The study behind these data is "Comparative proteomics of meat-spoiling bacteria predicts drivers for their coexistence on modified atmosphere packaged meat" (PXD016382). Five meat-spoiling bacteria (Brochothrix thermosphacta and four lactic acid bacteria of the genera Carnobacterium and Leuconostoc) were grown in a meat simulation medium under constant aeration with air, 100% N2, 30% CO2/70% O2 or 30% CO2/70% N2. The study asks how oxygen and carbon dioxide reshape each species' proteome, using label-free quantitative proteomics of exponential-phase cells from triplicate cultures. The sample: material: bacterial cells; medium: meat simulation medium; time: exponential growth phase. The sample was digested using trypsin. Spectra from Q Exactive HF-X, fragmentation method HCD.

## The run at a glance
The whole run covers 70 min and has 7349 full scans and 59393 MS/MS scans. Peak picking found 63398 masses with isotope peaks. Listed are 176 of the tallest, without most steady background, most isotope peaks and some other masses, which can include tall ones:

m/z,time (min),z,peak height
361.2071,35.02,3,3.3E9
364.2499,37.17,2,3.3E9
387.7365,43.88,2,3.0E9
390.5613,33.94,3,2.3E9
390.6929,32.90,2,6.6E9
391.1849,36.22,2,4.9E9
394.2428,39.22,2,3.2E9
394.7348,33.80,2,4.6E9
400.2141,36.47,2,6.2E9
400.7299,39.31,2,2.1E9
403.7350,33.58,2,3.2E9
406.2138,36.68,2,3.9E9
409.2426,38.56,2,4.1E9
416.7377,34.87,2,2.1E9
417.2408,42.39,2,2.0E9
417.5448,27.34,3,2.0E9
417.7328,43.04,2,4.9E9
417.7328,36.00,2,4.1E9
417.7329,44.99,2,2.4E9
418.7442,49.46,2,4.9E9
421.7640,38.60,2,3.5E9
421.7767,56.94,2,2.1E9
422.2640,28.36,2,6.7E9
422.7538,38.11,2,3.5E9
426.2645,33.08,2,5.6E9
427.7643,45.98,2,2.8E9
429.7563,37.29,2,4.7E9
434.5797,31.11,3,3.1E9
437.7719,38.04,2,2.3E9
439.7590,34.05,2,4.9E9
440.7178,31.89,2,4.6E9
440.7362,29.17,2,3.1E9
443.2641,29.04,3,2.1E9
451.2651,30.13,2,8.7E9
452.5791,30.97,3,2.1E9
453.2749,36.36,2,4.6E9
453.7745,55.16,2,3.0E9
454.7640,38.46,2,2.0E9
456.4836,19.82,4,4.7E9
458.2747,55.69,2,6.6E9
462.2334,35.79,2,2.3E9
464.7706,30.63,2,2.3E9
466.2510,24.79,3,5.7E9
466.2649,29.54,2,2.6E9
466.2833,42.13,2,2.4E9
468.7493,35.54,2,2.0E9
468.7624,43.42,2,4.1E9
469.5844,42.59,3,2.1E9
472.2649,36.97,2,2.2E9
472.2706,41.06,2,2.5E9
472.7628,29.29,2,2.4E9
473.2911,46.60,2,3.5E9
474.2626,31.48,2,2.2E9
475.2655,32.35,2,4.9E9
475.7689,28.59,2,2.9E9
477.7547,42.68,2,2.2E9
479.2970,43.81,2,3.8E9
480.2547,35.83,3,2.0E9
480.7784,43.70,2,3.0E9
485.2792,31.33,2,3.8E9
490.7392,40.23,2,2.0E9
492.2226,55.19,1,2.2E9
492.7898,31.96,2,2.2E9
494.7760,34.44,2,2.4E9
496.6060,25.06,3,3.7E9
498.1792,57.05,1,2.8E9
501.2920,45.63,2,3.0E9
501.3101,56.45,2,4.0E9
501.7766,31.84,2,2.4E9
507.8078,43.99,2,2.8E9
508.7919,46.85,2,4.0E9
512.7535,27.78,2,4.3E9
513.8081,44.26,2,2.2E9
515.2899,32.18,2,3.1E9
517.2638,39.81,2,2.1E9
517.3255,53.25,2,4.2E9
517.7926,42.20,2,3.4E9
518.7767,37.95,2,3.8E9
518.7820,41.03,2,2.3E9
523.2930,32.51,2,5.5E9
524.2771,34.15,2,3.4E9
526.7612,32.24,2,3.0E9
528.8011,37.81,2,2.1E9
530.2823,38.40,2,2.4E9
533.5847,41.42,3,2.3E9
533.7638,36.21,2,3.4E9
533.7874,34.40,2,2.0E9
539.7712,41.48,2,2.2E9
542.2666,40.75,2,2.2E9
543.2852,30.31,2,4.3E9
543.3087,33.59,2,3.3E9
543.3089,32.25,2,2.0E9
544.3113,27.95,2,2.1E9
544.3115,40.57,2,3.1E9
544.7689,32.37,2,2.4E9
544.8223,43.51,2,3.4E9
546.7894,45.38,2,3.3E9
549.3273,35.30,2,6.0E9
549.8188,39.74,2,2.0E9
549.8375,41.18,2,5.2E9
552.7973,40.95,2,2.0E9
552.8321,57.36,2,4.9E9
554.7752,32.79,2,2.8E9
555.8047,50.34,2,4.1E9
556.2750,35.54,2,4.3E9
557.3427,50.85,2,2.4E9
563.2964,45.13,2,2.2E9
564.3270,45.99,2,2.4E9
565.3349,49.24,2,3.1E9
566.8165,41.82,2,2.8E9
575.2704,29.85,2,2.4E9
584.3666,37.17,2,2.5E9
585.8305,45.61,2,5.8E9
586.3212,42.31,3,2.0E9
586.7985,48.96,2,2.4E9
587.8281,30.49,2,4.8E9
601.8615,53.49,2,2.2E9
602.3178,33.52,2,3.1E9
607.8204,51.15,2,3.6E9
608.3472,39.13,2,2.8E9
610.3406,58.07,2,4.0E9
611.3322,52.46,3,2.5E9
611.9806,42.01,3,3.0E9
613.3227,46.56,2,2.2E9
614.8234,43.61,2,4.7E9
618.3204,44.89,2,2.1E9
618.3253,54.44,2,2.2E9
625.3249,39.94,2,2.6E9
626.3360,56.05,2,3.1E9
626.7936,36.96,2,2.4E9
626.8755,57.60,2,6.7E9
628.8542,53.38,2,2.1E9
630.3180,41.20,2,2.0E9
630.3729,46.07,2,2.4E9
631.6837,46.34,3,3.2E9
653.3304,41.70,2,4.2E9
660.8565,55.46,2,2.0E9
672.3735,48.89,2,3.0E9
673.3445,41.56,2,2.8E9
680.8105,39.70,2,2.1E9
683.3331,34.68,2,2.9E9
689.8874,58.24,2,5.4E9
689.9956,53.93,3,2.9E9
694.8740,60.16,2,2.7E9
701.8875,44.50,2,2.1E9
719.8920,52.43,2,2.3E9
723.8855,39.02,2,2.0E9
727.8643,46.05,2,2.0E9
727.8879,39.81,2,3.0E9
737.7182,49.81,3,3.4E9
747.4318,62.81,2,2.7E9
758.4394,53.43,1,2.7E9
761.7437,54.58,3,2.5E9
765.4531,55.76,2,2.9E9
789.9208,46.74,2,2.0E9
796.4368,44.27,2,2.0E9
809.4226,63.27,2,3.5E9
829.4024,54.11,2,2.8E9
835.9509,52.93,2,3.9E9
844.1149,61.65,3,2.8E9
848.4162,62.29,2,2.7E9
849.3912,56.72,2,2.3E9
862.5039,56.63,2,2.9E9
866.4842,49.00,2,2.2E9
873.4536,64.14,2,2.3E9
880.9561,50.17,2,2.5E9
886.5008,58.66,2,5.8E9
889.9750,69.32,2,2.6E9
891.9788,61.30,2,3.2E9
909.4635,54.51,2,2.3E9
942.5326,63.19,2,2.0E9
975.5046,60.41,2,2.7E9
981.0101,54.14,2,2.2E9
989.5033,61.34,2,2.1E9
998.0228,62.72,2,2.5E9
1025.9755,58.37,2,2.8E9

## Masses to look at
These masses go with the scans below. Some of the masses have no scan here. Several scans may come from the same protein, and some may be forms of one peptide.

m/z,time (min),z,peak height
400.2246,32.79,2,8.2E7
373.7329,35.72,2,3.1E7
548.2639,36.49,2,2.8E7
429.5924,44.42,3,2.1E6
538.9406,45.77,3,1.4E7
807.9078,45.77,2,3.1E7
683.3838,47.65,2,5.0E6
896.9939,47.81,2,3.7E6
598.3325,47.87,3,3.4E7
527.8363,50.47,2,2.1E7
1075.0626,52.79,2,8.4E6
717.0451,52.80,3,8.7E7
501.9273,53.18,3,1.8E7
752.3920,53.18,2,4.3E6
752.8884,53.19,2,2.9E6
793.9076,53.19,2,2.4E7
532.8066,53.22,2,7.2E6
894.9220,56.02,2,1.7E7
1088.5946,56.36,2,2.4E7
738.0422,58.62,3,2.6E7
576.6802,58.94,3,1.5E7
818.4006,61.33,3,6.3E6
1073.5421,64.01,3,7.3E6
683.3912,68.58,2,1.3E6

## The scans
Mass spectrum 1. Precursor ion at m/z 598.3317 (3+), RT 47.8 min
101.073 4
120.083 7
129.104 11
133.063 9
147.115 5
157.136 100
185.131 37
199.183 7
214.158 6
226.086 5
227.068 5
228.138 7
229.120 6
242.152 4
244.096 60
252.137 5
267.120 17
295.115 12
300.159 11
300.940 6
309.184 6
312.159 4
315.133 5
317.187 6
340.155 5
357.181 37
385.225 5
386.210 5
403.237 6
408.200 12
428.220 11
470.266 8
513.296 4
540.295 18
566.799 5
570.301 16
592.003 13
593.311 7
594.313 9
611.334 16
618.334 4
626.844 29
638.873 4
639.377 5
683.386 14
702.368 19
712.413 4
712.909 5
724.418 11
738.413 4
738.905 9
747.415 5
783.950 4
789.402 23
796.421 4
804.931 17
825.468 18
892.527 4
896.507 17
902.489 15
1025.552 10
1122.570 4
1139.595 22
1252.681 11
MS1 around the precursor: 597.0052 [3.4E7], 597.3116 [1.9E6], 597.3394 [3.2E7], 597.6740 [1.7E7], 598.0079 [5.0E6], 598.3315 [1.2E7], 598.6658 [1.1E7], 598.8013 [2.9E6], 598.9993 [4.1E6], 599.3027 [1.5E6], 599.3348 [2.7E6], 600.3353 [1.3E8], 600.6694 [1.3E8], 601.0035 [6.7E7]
Marked peaks:
mz,ion
157.136,a2
244.096,internal-DQ
185.131,b2
357.181,internal-LDQ
626.844,y11 2+
1139.595,y10
540.295,y4
825.468,y7
896.507,y8
804.931,y14 2+
611.334,y5
570.301,y10 2+
683.386,y12 2+
1252.681,y11
300.159,b3
724.418,y6
428.220,b4
129.104,y1-H2O
1025.552,y9
738.905,y13-NH3 2+
470.266,internal-LDQI
228.138,internal-IN
229.120,internal-LD
403.237,y3
214.158,internal-QI-CO
747.415,y13 2+
147.115,y1
385.225,y3-H2O
386.210,y3-NH3
315.133,internal-NEA
1122.570,y10-NH3
618.334,y11-NH3 2+
242.152,internal-QI
738.413,y13-H2O 2+
101.073,Imm-Q
796.421,y14-NH3 2+
Likeliest peptide: ALDQIINEATLAHQQK, probability 99%
Protein: Hydroxymethylglutaryl-CoA synthase (KIJ12_04800, A0A9Q3XSV8)
Probable co-eluting peptide: M(ox)FLSPEVAMR, 2+, precursor 598.80. Ions: b2 295.115, b3 408.200, y6 702.368, y7 789.402, y8 902.489

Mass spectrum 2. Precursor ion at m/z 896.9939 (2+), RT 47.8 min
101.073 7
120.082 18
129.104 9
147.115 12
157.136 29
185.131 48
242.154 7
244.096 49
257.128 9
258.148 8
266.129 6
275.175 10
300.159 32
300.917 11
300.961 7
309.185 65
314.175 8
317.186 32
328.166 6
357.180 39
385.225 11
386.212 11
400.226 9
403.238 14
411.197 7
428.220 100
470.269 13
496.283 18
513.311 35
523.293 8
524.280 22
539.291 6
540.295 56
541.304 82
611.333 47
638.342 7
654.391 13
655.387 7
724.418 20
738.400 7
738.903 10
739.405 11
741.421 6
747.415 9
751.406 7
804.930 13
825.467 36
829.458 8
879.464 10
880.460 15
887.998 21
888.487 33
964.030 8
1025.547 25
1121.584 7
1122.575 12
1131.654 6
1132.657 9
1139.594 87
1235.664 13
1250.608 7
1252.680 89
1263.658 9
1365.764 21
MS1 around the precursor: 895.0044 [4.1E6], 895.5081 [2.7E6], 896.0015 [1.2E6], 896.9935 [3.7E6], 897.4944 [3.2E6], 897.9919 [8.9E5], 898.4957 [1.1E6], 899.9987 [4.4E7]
The same neutral mass as scan 1, at another charge and at about the same time. The peaks in common include scan 1's y5, y6, y7, y9, y10, y11, y13 2+ and y14 2+.
Marked peaks:
mz,ion
428.220,b4
1252.680,y11
1139.594,y10
541.304,b5
540.295,y4
244.096,internal-DQ
185.131,b2
611.333,y5
357.180,internal-LDQ
825.467,y7
513.311,a5
888.487,precursor-NH3 2+
300.159,b3
157.136,a2
1025.547,y9
524.280,b5-NH3
1365.764,y12
724.418,y6
403.238,y3
470.269,internal-LDQI
654.391,b6
804.930,y14 2+
147.115,y1
1122.575,y10-NH3
739.405,y13-NH3 2+ M+1
385.225,y3-H2O
386.212,y3-NH3
275.175,y2
879.464,b8-H2O
738.903,y13-NH3 2+
129.104,y1-H2O
257.128,internal-QQ
400.226,a4
747.415,y13 2+
258.148,y2-NH3
523.293,b5-H2O
751.406,b7-NH3
411.197,b4-NH3
242.154,internal-QI
101.073,Imm-Q
1121.584,y10-H2O
266.129,internal-HQ
Likeliest peptide: ALDQIINEATLAHQQK, probability 99%
Protein: Hydroxymethylglutaryl-CoA synthase (KIJ12_04800, A0A9Q3XSV8)

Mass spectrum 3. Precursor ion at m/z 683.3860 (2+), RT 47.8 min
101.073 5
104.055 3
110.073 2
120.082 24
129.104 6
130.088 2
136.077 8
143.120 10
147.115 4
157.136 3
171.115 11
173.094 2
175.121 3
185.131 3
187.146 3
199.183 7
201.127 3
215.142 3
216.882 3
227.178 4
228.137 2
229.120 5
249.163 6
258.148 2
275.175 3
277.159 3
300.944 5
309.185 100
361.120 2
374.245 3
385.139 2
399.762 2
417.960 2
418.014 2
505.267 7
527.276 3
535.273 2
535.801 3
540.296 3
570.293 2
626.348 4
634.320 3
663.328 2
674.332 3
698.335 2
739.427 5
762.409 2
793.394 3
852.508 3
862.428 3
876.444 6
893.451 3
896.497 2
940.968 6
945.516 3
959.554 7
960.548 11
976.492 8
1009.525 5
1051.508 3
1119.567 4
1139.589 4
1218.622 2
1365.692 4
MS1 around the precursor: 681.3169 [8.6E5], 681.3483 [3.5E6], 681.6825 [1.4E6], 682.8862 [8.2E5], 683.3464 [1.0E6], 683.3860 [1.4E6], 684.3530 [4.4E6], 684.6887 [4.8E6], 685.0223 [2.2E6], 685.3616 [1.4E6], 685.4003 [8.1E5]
Compared with scan 2, the neutral mass is about 427.22 Da lighter. The peaks in common include scan 2's y1, y2, y4 and y10. Moved by the same mass: that scan's b6 to 227.178 (b2 here).
Marked peaks:
mz,ion
199.183,a2
129.104,y1-H2O
101.073,Imm-Q
1139.589,y10
147.115,y1
227.178,b2
275.175,y2
540.296,y4
258.148,y2-NH3
110.073,Imm-H
130.088,y1-NH3
Likeliest peptide: IINEATLAHQQK, probability 85%
Protein: Hydroxymethylglutaryl-CoA synthase (KIJ12_04800, A0A9Q3XSV8)

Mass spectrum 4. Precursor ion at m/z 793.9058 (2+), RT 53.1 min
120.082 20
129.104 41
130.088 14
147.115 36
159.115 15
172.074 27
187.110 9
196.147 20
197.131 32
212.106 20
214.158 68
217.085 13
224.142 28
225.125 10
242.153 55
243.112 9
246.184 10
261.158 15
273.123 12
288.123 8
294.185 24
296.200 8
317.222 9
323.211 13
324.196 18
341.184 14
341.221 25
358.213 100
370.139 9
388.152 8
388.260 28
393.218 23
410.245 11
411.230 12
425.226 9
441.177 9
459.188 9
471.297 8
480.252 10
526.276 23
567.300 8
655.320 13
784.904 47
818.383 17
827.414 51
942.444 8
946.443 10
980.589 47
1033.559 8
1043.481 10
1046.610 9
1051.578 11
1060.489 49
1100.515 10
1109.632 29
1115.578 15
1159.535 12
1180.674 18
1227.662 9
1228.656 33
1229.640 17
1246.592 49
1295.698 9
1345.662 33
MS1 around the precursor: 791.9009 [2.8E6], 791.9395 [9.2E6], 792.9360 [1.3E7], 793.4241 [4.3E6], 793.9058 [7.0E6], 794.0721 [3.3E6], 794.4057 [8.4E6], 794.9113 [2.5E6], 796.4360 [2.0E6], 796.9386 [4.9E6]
Marked peaks:
mz,ion
214.158,a2
242.153,b2
1246.592,y10
1060.489,y8
784.904,precursor-H2O 2+
129.104,y1-H2O
147.115,y1
1345.662,y11
224.142,b2-H2O
341.221,b3
294.185,y2
526.276,y4
120.082,Imm-F
324.196,b3-NH3
818.383,y6
159.115,internal-VS-CO
130.088,y1-NH3
323.211,b3-H2O
655.320,y5
411.230,b4-NH3
410.245,b4-H2O
225.125,b2-NH3
946.443,y7
187.110,internal-VS
425.226,y3
243.112,internal-NQ
Likeliest peptide: QLVSVNQYETMFK, probability 99%
Protein: Hydroxymethylglutaryl-CoA synthase (KIJ12_04800, A0A9Q3XSV8)

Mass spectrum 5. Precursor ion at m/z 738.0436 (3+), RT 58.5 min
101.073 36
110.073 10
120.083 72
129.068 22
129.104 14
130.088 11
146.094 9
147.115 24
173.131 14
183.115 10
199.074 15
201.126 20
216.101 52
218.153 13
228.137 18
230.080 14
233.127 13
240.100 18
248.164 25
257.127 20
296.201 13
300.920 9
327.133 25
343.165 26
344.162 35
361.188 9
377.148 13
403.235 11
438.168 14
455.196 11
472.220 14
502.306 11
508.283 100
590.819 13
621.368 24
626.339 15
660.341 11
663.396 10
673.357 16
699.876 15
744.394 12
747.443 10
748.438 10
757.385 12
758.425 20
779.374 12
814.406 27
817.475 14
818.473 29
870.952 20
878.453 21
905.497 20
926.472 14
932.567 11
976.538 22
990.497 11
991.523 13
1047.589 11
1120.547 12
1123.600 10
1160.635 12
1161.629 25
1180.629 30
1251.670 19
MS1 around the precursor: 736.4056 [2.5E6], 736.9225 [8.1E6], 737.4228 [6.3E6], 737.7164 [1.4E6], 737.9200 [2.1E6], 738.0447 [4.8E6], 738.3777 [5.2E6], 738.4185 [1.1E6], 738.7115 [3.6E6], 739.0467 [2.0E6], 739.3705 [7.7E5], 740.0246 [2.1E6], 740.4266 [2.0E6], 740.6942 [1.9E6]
Marked peaks:
mz,ion
508.283,y4
120.083,Imm-F
216.101,b2
101.073,Imm-Q
344.162,b3
1180.629,y10
814.406,y14 2+
343.165,internal-LND
327.133,b3-NH3
248.164,y2
621.368,y5
147.115,y1
129.068,internal-AG
976.538,y8
257.127,internal-QQ
905.497,y7
758.425,y6
870.952,y15 2+
1251.670,y11
228.137,internal-LN
626.339,y11 2+
199.074,b2-NH3
699.876,y12 2+
472.220,b4
926.472,y16-NH3 2+
230.080,internal-ND
129.104,y1-H2O
377.148,internal-NDF
590.819,y10 2+
757.385,y13 2+
130.088,y1-NH3
455.196,b4-NH3
990.497,y17-NH3 2+
110.073,Imm-H
1123.600,y9
Likeliest peptide: TNQQLNDFAGFAFHLPYTK, probability 99%
Protein: Hydroxymethylglutaryl-CoA synthase (KIJ12_04800, A0A9Q3XSV8)

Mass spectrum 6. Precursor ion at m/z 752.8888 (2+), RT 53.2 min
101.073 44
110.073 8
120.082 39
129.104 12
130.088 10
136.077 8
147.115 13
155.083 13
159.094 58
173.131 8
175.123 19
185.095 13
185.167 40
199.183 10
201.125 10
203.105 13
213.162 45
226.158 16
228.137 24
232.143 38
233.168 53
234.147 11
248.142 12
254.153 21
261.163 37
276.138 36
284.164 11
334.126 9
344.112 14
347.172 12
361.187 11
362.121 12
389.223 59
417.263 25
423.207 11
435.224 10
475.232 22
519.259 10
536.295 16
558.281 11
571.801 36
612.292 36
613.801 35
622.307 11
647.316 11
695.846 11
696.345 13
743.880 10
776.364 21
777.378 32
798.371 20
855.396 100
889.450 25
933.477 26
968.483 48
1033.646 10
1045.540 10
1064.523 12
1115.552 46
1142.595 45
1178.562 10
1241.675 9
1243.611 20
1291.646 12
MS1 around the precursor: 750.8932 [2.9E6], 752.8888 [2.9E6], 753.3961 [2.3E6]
Marked peaks:
mz,ion
855.396,y7
389.223,b3
159.094,Imm-W
233.168,a2
968.483,y8
1115.552,y9
101.073,Imm-Q
120.082,Imm-F
261.163,b2
276.138,internal-FQ
612.292,y5
613.801,y10-NH3 2+
475.232,y4
1243.611,y10
798.371,y6
175.123,y1
536.295,b4
696.345,y11 2+ M+1
248.142,internal-FQ-CO
622.307,y10 2+
361.187,y3
558.281,y9 2+
695.846,y11 2+
423.207,internal-FQF
743.880,precursor-NH3 2+
110.073,Imm-H
Likeliest peptide: LFQFLGWHNGER selected as M+1, probability 99%
Protein: Hydroxymethylglutaryl-CoA synthase (KIJ12_04800, A0A9Q3XSV8)

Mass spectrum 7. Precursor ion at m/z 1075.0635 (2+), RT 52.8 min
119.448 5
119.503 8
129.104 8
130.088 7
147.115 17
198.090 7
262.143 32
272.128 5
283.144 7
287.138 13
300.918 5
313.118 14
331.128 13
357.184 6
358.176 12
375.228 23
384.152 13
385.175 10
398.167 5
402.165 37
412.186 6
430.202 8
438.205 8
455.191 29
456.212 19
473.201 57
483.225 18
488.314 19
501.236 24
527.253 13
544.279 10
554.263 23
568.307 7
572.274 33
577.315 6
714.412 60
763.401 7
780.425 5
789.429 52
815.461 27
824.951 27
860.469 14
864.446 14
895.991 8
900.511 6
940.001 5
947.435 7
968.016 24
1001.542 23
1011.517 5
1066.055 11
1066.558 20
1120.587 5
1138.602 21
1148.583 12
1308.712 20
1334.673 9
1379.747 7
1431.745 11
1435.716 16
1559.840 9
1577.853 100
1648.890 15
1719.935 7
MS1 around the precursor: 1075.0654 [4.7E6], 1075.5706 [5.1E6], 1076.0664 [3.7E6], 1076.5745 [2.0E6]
Marked peaks:
mz,ion
1577.853,y14
714.412,y6
789.429,y14 2+
572.274,b7
262.143,y2
815.461,y7
824.951,y15 2+
968.016,y19 2+
501.236,b6
1001.542,y8
375.228,y3
554.263,b7-H2O
1138.602,y9
1066.558,precursor-NH3 2+
1308.712,y11
488.314,y4
483.225,b6-H2O
147.115,y1
1435.716,b15
1648.890,y15
860.469,y16 2+
287.138,internal-GSAA
331.128,internal-DGSA
1148.583,b13
1066.055,precursor-H2O 2+
544.279,a7
1334.673,b14
1559.840,y14-H2O
895.991,y17 2+
430.202,b5
129.104,y1-H2O
568.307,internal-PELLD
1719.935,y16
1379.747,y12
130.088,y1-NH3
577.315,internal-PTAGLH
412.186,b5-H2O
1120.587,y9-H2O
272.128,b3
1011.517,b12
780.425,y14-H2O 2+
Likeliest peptide: VDGSAAAPTAGLHWTPELLDK, probability 99%
Protein: S-adenosylmethionine:tRNA ribosyltransferase-isomerase (queA, A0ABP2B6A9)

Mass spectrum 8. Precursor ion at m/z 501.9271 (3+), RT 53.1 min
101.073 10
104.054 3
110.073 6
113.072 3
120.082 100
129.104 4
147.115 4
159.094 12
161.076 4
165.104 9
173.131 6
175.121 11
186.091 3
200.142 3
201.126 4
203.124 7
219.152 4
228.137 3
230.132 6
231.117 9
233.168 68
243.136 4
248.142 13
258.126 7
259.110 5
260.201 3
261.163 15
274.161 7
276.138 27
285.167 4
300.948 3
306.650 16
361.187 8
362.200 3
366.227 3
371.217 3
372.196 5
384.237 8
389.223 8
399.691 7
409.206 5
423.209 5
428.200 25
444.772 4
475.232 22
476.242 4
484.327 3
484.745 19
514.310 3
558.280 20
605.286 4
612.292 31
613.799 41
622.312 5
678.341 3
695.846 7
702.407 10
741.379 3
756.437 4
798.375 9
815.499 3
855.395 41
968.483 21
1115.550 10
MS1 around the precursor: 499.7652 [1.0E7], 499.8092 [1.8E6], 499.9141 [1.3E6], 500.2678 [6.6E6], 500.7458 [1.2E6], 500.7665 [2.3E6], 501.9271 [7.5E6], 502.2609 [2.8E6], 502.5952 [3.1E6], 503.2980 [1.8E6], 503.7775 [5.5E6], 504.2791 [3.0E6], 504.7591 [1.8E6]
Marked peaks:
mz,ion
120.082,Imm-F
233.168,a2
855.395,y7
613.799,y10-NH3 2+
612.292,y5
276.138,internal-FQ
428.200,y7 2+
475.232,y4
968.483,y8
558.280,y9 2+
484.745,y8 2+
306.650,y5 2+
261.163,b2
248.142,internal-FQ-CO
159.094,Imm-W
175.121,y1
101.073,Imm-Q
1115.550,y9
798.375,y6
361.187,y3
389.223,b3
695.846,y11 2+
399.691,y6 2+
110.073,Imm-H
423.209,internal-FQF
372.196,b3-NH3
622.312,y10 2+
371.217,b3-H2O
Likeliest peptide: LFQFLGWHNGER, probability 99%
Protein: Hydroxymethylglutaryl-CoA synthase (KIJ12_04800, A0A9Q3XSV8)

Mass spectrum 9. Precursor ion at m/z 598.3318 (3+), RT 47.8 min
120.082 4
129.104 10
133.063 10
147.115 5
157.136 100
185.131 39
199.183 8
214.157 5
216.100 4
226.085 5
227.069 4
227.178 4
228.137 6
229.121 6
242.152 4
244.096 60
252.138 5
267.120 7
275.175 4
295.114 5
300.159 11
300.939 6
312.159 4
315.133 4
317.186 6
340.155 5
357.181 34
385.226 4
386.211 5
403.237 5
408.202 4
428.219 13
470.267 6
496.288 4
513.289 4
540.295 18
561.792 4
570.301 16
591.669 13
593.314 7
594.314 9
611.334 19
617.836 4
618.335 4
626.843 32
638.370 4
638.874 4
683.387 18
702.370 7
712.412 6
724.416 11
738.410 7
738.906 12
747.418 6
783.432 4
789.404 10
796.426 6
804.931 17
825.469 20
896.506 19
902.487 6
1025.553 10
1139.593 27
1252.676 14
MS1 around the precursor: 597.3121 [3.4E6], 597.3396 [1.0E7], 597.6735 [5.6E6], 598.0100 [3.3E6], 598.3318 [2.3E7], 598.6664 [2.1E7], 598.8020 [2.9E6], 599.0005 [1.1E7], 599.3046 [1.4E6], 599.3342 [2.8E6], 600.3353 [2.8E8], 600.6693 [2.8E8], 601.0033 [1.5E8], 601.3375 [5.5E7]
The same precursor as scan 1 and at about the same time. Shared peaks include that scan's y9, y10, y10 2+, y11, y11 2+, y12 2+, y13 2+ and y14 2+.
Marked peaks:
mz,ion
157.136,a2
244.096,internal-DQ
185.131,b2
357.181,internal-LDQ
626.843,y11 2+
1139.593,y10
825.469,y7
611.334,y5
896.506,y8
540.295,y4
683.387,y12 2+
804.931,y14 2+
570.301,y10 2+
1252.676,y11
428.219,b4
738.906,y13-NH3 2+
300.159,b3
724.416,y6
1025.553,y9
129.104,y1-H2O
199.183,internal-II-CO
738.410,y13-H2O 2+
229.121,internal-LD
747.418,y13 2+
470.267,internal-LDQI
228.137,internal-IN
403.237,y3
147.115,y1
386.211,y3-NH3
214.157,internal-QI-CO
618.335,y11-NH3 2+
242.152,internal-QI
561.792,y10-NH3 2+
385.226,y3-H2O
315.133,internal-NEA
216.100,internal-DQ-CO
227.178,internal-II
275.175,y2
617.836,y11-H2O 2+
Likeliest peptide: ALDQIINEATLAHQQK, probability 99%
Protein: Hydroxymethylglutaryl-CoA synthase (KIJ12_04800, A0A9Q3XSV8)
Probable co-eluting peptide: M(ox)FLSPEVAMR, 2+, precursor 598.80. Ions: b2 295.114, b3 408.202, y6 702.370, y7 789.404, y8 902.487

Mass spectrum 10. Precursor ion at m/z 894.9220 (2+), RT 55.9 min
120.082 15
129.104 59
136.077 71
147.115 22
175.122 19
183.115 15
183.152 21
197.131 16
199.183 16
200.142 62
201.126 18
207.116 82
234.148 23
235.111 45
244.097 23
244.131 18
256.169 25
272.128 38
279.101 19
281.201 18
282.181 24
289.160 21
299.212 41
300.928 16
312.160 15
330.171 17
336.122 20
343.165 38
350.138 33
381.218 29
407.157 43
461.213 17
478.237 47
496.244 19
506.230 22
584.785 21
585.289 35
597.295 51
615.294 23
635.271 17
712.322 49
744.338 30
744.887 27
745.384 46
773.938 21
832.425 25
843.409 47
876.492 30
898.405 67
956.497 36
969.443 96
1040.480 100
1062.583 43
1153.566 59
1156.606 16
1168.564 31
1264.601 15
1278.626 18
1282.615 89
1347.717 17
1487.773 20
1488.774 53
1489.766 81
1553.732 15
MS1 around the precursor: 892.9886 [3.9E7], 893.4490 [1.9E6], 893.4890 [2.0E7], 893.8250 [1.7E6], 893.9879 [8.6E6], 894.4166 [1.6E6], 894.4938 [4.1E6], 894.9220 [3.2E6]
Marked peaks: no assignments
Likeliest peptide: no confident match

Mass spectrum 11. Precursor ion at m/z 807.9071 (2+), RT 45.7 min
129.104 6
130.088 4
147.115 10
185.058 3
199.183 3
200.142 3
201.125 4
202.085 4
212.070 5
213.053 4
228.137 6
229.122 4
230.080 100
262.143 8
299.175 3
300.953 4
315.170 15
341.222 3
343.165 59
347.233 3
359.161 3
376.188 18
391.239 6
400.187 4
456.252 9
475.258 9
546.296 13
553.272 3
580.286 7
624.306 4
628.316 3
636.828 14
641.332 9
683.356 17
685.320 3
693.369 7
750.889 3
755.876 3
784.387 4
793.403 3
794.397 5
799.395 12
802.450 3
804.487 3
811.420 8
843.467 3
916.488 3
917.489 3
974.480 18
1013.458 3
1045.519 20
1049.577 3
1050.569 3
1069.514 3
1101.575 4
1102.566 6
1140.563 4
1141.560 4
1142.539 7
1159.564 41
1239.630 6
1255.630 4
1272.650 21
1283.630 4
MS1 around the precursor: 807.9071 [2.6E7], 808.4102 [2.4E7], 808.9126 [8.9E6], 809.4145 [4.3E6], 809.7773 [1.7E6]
Marked peaks:
mz,ion
230.080,b2
343.165,b3
1159.564,y10
1272.650,y11
1045.519,y9
376.188,y3
974.480,y8
683.356,y6
315.170,a3
636.828,y11 2+
546.296,y5
799.395,precursor-NH3 2+
147.115,y1
641.332,b6
456.252,b4
475.258,y4
811.420,y7
262.143,y2
1142.539,y10-NH3
693.369,y12 2+
580.286,y10 2+
129.104,y1-H2O
1239.630,b11
228.137,internal-NI
212.070,b2-H2O
794.397,y7-NH3
1141.560,y10-H2O
1255.630,y11-NH3
400.187,internal-AVND
1140.563,b10
624.306,b6-NH3
202.085,a2
130.088,y1-NH3
213.053,b2-NH3
1069.514,b9
359.161,y3-NH3
553.272,b5-NH3
628.316,y11-NH3 2+
793.403,y7-H2O
299.175,internal-LNA
341.222,internal-NIL
200.142,internal-NI-CO
Likeliest peptide: DNILNAYQHAVNDK, probability 99%
Protein: a variant or close relative of S-adenosylmethionine:tRNA ribosyltransferase-isomerase (queA, A0ABP2B6A9)

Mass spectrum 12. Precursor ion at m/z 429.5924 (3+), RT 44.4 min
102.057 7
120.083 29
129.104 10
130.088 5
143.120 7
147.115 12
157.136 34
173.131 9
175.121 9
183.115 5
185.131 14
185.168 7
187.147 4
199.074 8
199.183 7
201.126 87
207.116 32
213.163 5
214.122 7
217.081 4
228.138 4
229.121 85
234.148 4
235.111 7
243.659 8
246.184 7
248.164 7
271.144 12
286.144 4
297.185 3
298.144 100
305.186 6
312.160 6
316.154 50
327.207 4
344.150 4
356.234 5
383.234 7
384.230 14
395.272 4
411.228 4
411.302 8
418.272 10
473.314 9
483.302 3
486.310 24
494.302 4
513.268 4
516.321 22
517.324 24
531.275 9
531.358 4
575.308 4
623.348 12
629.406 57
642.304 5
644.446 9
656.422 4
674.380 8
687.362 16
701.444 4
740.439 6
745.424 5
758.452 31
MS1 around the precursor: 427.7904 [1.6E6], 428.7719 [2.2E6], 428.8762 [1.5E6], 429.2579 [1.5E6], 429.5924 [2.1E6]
Marked peaks: no assignments
Likeliest peptide: no peptide assigned

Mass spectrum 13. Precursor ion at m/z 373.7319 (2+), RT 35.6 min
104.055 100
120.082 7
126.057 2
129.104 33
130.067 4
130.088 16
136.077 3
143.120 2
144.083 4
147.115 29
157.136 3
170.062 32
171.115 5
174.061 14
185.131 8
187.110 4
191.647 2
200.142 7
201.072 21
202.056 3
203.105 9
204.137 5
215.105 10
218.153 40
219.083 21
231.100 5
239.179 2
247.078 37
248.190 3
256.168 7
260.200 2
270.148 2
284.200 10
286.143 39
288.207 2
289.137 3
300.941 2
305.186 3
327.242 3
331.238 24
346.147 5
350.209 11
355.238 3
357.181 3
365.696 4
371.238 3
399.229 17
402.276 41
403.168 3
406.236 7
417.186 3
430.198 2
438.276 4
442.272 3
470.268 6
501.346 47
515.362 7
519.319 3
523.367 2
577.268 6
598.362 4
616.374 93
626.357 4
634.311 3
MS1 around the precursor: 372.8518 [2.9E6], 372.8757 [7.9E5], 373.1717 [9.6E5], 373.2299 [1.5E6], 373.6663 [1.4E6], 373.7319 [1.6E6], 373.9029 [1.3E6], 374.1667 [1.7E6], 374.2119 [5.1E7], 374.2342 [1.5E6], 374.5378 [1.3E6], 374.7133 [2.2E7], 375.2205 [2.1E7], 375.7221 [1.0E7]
Marked peaks:
mz,ion
402.276,y4
129.104,y1-H2O
147.115,y1
331.238,y3
130.088,y1-NH3
203.105,a2
515.362,y5
231.100,b2
260.200,y2
Likeliest peptide: TELAALK selected as M+1, probability 98%
Protein: Replication-associated protein RepC (C122C_0154, A0ABM9V439)

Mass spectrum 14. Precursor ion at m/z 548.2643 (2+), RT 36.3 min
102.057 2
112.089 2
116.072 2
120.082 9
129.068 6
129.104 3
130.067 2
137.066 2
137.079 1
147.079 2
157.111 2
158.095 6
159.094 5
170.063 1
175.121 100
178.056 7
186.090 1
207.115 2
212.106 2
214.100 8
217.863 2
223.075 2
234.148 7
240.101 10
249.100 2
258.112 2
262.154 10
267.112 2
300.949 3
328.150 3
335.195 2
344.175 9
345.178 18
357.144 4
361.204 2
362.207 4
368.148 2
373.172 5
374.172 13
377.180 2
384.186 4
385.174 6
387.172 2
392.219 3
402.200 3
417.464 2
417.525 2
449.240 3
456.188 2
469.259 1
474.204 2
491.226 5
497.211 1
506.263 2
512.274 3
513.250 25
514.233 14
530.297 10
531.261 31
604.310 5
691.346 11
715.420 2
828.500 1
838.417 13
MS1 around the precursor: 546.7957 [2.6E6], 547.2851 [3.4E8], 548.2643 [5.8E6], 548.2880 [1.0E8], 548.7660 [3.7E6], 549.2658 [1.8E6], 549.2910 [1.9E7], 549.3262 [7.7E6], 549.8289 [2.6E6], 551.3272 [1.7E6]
Marked peaks:
mz,ion
175.121,y1
838.417,y7
691.346,y6
240.101,b2-H2O
262.154,y2
120.082,Imm-F
158.095,y1-NH3
491.226,y4
604.310,y5
112.089,Imm-R-NH3
258.112,b2
377.180,y3
387.172,b3-H2O
157.111,y1-H2O
102.057,a1
474.204,b4-H2O
Likeliest peptide: EQFSLNDSR, probability 99%
Protein: Replication-associated protein RepC (C122C_0154, A0ABM9V439)

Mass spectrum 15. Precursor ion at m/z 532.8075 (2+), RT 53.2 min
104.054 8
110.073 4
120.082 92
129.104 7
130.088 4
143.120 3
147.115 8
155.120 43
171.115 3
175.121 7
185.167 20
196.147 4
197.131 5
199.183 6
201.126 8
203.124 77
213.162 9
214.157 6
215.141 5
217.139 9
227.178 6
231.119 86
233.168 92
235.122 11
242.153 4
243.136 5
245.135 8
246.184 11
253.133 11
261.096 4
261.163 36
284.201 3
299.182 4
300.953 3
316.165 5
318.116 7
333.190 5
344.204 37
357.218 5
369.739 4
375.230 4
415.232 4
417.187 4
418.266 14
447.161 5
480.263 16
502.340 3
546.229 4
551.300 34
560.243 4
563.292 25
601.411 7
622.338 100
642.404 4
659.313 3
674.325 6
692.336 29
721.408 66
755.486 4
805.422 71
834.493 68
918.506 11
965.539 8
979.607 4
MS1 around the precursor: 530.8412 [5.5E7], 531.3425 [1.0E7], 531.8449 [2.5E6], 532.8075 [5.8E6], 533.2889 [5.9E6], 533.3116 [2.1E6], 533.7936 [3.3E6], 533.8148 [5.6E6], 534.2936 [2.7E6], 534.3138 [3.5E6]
Marked peaks:
mz,ion
622.338,y6
120.082,Imm-F
231.119,b2
203.124,a2
834.493,y8
721.408,y7
344.204,b3
551.300,y5
185.167,internal-LV-CO
480.263,y4
213.162,internal-LV
217.139,internal-ML-CO
965.539,y9
245.135,internal-ML
104.054,Imm-M
175.121,y1
316.165,y3-NH3
333.190,y3
242.153,internal-VAA
284.201,internal-LVA
171.115,internal-VA
143.120,internal-VA-CO
Likeliest peptide: VMLVAAFTGR, probability 99%
Protein: S-adenosylmethionine:tRNA ribosyltransferase-isomerase (queA, A0ABP2B6A9)

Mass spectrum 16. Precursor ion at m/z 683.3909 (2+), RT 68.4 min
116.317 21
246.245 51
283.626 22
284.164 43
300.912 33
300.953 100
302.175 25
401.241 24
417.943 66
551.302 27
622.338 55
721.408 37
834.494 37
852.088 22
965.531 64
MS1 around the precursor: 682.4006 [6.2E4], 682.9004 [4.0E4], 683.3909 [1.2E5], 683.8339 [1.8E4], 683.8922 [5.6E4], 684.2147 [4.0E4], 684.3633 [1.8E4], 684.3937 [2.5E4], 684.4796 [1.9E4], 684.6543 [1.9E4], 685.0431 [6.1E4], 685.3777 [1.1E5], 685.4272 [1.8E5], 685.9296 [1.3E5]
Compared with scan 15, this peptide measures about 301.17 Da heavier. The peaks in common include that scan's y5, y6, y7, y8 and y9.
Marked peaks:
mz,ion
965.531,y9
622.338,y6
284.164,b3-H2O
721.408,y7
834.494,y8
551.302,y5
302.175,b3
401.241,b4
Likeliest peptide: STLVMLVAAFTGR, probability 99%
Protein: S-adenosylmethionine:tRNA ribosyltransferase-isomerase (queA, A0ABP2B6A9)

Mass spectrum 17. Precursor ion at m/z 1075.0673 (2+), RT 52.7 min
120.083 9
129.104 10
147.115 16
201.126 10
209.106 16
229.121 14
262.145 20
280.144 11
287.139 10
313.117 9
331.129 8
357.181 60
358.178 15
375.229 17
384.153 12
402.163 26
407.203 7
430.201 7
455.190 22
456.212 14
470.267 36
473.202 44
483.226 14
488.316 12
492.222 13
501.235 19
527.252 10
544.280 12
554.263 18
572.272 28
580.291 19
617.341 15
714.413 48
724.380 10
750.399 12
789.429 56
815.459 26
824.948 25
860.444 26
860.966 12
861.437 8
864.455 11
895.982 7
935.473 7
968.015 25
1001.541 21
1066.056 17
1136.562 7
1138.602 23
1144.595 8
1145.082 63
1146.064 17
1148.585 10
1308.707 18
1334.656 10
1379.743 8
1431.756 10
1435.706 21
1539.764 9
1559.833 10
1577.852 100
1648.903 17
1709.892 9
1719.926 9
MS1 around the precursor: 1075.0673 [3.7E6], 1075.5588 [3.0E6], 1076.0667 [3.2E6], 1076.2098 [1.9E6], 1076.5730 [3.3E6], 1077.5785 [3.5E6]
Same precursor as scan 7 and at about the same time. Shared peaks include that scan's y12, y14, y14 2+, y15, y15 2+, y16, y17 2+ and y19 2+.
Marked peaks:
mz,ion
1577.852,y14
789.429,y14 2+
714.413,y6
572.272,b7
815.459,y7
824.948,y15 2+
968.015,y19 2+
1138.602,y9
1435.706,b15
1001.541,y8
262.145,y2
501.235,b6
554.263,b7-H2O
1308.707,y11
1066.056,precursor-H2O 2+
375.229,y3
1648.903,y15
147.115,y1
617.341,y10-H2O 2+
229.121,internal-LD
483.226,b6-H2O
488.316,y4
544.280,a7
287.139,internal-GSAA
1334.656,b14
129.104,y1-H2O
1559.833,y14-H2O
1148.585,b13
201.126,internal-LD-CO
1719.926,y16
331.129,internal-DGSA
1379.743,y12
895.982,y17 2+
430.201,b5
Likeliest peptide: VDGSAAAPTAGLHWTPELLDK, probability 99%
Protein: S-adenosylmethionine:tRNA ribosyltransferase-isomerase (queA, A0ABP2B6A9)

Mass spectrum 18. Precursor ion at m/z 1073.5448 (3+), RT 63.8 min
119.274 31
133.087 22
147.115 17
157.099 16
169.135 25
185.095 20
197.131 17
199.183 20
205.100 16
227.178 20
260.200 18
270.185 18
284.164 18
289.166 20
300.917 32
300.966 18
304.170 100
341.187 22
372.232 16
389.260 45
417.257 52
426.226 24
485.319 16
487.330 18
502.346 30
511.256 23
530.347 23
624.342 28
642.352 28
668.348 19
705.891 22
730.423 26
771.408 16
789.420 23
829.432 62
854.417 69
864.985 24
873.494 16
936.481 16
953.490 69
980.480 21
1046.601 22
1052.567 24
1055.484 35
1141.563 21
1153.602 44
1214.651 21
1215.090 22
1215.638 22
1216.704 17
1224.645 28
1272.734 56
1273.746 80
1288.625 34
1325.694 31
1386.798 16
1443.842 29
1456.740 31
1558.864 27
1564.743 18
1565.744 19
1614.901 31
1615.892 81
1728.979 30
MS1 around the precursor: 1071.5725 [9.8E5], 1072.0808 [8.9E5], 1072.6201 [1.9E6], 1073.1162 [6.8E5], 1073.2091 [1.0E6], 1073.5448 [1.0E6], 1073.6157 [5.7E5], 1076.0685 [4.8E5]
Marked peaks:
mz,ion
854.417,y8
953.490,y9
1153.602,y11
1288.625,y24 2+
1325.694,y13
1456.740,y14
1224.645,y12
624.342,b7-H2O
642.352,b7
426.226,y4
1052.567,y10
511.256,b6-H2O
789.420,b8
341.187,b4
1215.090,y23 2+
1141.563,y22 2+
185.095,b2
289.166,y3
1565.744,b15
668.348,y6
284.164,b3
936.481,b9
157.099,a2
771.408,b8-H2O
205.100,y4-NH3 2+
Likeliest peptide: SPVGSTIFFGN(deam)DIDNPVMTATVVGELEHGGR selected as M+1, probability 50%; or SPVGSTIFFGNDIDN(deam)PVMTATVVGELEHGGR selected as M+1, probability 35%
Protein: S-adenosylmethionine:tRNA ribosyltransferase-isomerase (queA, A0ABP2B6A9)

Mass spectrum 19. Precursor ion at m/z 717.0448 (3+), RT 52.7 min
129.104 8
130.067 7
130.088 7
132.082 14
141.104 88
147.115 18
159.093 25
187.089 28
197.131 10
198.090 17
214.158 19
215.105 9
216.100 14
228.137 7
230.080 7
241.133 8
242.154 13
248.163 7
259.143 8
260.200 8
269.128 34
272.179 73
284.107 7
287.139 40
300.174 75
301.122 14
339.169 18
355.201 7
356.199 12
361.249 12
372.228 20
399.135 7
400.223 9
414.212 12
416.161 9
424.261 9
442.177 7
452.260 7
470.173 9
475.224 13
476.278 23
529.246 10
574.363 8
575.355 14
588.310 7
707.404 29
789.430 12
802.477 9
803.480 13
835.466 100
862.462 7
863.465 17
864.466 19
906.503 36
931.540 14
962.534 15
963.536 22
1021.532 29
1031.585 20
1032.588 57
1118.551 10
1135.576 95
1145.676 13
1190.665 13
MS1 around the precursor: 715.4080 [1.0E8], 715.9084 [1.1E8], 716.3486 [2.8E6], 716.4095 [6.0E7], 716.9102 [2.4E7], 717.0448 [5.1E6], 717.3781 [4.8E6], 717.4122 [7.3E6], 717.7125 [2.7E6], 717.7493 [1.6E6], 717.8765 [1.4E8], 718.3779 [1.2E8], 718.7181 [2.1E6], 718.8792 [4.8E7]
Marked peaks:
mz,ion
300.174,y5-H2O 2+
159.093,Imm-W
147.115,y1
789.430,y14 2+
215.105,b2
129.104,y1-H2O
130.088,y1-NH3
Likeliest peptide: VDGSAAAPTAGLHWTPELLDK, probability 60%
Protein: S-adenosylmethionine:tRNA ribosyltransferase-isomerase (queA, A0ABP2B6A9), if the peptide is right

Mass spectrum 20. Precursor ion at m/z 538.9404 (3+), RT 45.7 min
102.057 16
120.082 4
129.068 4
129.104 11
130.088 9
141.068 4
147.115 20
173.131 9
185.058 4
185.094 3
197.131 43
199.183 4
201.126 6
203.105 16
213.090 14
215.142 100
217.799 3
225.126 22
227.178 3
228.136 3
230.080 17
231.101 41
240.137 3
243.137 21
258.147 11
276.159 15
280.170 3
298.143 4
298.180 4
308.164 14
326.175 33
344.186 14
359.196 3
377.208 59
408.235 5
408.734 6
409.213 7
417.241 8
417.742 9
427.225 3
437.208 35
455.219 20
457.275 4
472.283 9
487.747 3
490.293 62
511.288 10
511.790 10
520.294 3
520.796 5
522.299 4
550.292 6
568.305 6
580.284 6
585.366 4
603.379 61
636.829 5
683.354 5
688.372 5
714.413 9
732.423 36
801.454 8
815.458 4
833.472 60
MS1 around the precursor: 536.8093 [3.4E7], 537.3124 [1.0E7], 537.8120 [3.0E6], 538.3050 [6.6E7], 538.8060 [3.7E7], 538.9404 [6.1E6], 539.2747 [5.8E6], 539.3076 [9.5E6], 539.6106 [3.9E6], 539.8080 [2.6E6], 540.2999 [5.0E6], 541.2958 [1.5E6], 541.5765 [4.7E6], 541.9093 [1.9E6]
The same neutral mass as scan 11, at another charge and at about the same time. Shared peaks include scan 11's b2, y1, y6, y10 2+ and y11 2+.
Marked peaks:
mz,ion
147.115,y1
230.080,b2
129.104,y1-H2O
130.088,y1-NH3
580.284,y10 2+
683.354,y6
636.829,y11 2+
487.747,y8 2+
Likeliest peptide: DNILNAYQHAVNDK, probability 90%
Protein: a variant or close relative of S-adenosylmethionine:tRNA ribosyltransferase-isomerase (queA, A0ABP2B6A9)
Probable co-eluting peptide: ELTEILTEK, 2+, precursor 538.31. Ions: b2 243.137, y2 276.159, b3 344.186, y3 377.208, y4 490.293, y5 603.379, y6 732.423, y7 833.472

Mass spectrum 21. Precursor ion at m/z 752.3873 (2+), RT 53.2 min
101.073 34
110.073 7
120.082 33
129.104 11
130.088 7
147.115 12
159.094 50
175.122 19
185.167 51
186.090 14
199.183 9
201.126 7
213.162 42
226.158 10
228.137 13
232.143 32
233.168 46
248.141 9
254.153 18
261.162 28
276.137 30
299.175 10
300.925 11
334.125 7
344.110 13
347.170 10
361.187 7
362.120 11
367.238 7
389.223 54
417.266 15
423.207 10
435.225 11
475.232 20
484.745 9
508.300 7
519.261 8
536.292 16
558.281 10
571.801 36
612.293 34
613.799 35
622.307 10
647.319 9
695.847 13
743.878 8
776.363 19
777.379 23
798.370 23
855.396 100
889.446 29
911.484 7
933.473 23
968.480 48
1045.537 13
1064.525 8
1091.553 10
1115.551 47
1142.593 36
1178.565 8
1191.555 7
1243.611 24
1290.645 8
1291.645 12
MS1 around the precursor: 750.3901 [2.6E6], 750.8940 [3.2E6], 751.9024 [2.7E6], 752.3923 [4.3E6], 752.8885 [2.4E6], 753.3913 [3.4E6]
Same neutral mass as scan 8, in a different charge state and at about the same time. The peaks in common include scan 8's y6, y7, y8, y8 2+, y9, y9 2+, y10 2+ and y11 2+.
Marked peaks:
mz,ion
855.396,y7
389.223,b3
159.094,Imm-W
968.480,y8
1115.551,y9
233.168,a2
613.799,y10-NH3 2+
101.073,Imm-Q
612.293,y5
120.082,Imm-F
276.137,internal-FQ
261.162,b2
1243.611,y10
798.370,y6
475.232,y4
175.122,y1
536.292,b4
695.847,y11 2+
558.281,y9 2+
622.307,y10 2+
423.207,internal-FQF
248.141,internal-FQ-CO
484.745,y8 2+
743.878,precursor-NH3 2+
519.261,b4-NH3
361.187,y3
508.300,a4
110.073,Imm-H
Likeliest peptide: LFQFLGWHNGER, probability 99%
Protein: Hydroxymethylglutaryl-CoA synthase (KIJ12_04800, A0A9Q3XSV8)

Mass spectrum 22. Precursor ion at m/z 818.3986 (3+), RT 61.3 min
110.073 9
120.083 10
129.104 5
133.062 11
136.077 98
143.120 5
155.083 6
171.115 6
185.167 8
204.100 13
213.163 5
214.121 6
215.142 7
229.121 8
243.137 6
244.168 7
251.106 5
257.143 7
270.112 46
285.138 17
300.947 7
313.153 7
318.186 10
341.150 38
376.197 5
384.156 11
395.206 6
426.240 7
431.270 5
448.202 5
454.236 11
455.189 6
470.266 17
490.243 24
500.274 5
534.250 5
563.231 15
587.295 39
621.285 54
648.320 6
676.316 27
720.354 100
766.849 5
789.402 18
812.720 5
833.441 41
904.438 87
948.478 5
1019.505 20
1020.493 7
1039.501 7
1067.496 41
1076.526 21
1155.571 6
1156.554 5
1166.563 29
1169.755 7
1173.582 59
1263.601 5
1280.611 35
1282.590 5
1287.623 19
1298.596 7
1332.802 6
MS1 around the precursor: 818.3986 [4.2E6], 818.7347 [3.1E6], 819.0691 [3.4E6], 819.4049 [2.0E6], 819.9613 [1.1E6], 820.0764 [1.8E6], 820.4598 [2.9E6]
Marked peaks:
mz,ion
720.354,y6
136.077,Imm-Y
904.438,b7
1173.582,y11
621.285,y5
270.112,internal-PGD
1067.496,b8
833.441,y7
587.295,y11 2+
341.150,internal-PGDA
1280.611,b10
1166.563,b9
676.316,b5
490.243,y4
1076.526,y10
1019.505,y9
1287.623,y12
789.402,b6
285.138,b2
563.231,b4
454.236,internal-PGDAI
384.156,internal-NPGD
120.083,Imm-F
110.073,Imm-H
229.121,internal-DI
185.167,internal-IV-CO
257.143,a2
1039.501,b18 2+
214.121,internal-VN
648.320,a5
155.083,internal-PG
395.206,b6 2+
1155.571,y11-H2O
1156.554,y11-NH3
812.720,precursor-NH3 3+
766.849,b13-NH3 2+
448.202,b3
534.250,b8 2+
376.197,y3
213.163,internal-IV
Likeliest peptide: HFYDILDYVNPGDAIVMNNSR, probability 99%
Protein: S-adenosylmethionine:tRNA ribosyltransferase-isomerase (queA, A0ABP2B6A9)

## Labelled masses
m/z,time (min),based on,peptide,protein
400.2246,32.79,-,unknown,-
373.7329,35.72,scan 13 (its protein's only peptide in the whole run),TELAALK selected as M+1,Replication-associated protein RepC (A0ABM9V439) (rests on one peptide)
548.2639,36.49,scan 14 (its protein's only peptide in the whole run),EQFSLNDSR,Replication-associated protein RepC (A0ABM9V439) (rests on one peptide)
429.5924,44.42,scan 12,unknown,-
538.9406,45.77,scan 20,DNILNAYQHAVNDK,a variant or close relative of queA
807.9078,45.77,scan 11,DNILNAYQHAVNDK,a variant or close relative of queA
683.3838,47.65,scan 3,IINEATLAHQQK,Hydroxymethylglutaryl-CoA synthase (A0A9Q3XSV8)
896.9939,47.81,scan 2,ALDQIINEATLAHQQK,Hydroxymethylglutaryl-CoA synthase (A0A9Q3XSV8)
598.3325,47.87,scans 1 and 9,ALDQIINEATLAHQQK,Hydroxymethylglutaryl-CoA synthase (A0A9Q3XSV8)
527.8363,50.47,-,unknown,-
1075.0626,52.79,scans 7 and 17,VDGSAAAPTAGLHWTPELLDK,queA
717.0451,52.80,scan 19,VDGSAAAPTAGLHWTPELLDK (uncertain),"queA, if the peptide is right"
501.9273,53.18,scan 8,LFQFLGWHNGER,Hydroxymethylglutaryl-CoA synthase (A0A9Q3XSV8)
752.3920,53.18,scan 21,LFQFLGWHNGER,Hydroxymethylglutaryl-CoA synthase (A0A9Q3XSV8)
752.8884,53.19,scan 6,LFQFLGWHNGER selected as M+1,Hydroxymethylglutaryl-CoA synthase (A0A9Q3XSV8)
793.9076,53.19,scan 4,QLVSVNQYETMFK,Hydroxymethylglutaryl-CoA synthase (A0A9Q3XSV8)
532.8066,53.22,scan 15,VMLVAAFTGR,queA
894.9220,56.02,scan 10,unknown,-
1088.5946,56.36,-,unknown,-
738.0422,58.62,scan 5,TNQQLNDFAGFAFHLPYTK,Hydroxymethylglutaryl-CoA synthase (A0A9Q3XSV8)
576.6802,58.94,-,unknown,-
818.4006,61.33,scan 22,HFYDILDYVNPGDAIVMNNSR,queA
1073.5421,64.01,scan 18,SPVGSTIFFGN(deam)DIDNPVMTATVVGELEHGGR selected as M+1 (uncertain),queA
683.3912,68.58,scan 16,STLVMLVAAFTGR,queA

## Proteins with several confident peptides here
- Scans 1, 2, 3, 4, 5, 6, 8, 9 and 21: 5 peptides of Hydroxymethylglutaryl-CoA synthase (KIJ12_04800, A0A9Q3XSV8). These scans cover residues 220-238, 243-258, 340-352 and 372-383 of its 386 residues.
- Scans 7, 11, 15, 16, 17, 18, 20 and 22: 6 peptides of S-adenosylmethionine:tRNA ribosyltransferase-isomerase (queA, A0ABP2B6A9) or of its close relatives. Scan 19 may belong here too.
- Scans 13 and 14: 2 peptides of Replication-associated protein RepC (C122C_0154, A0ABM9V439). These scans cover residues 21-29 and 73-79 of its 119 residues.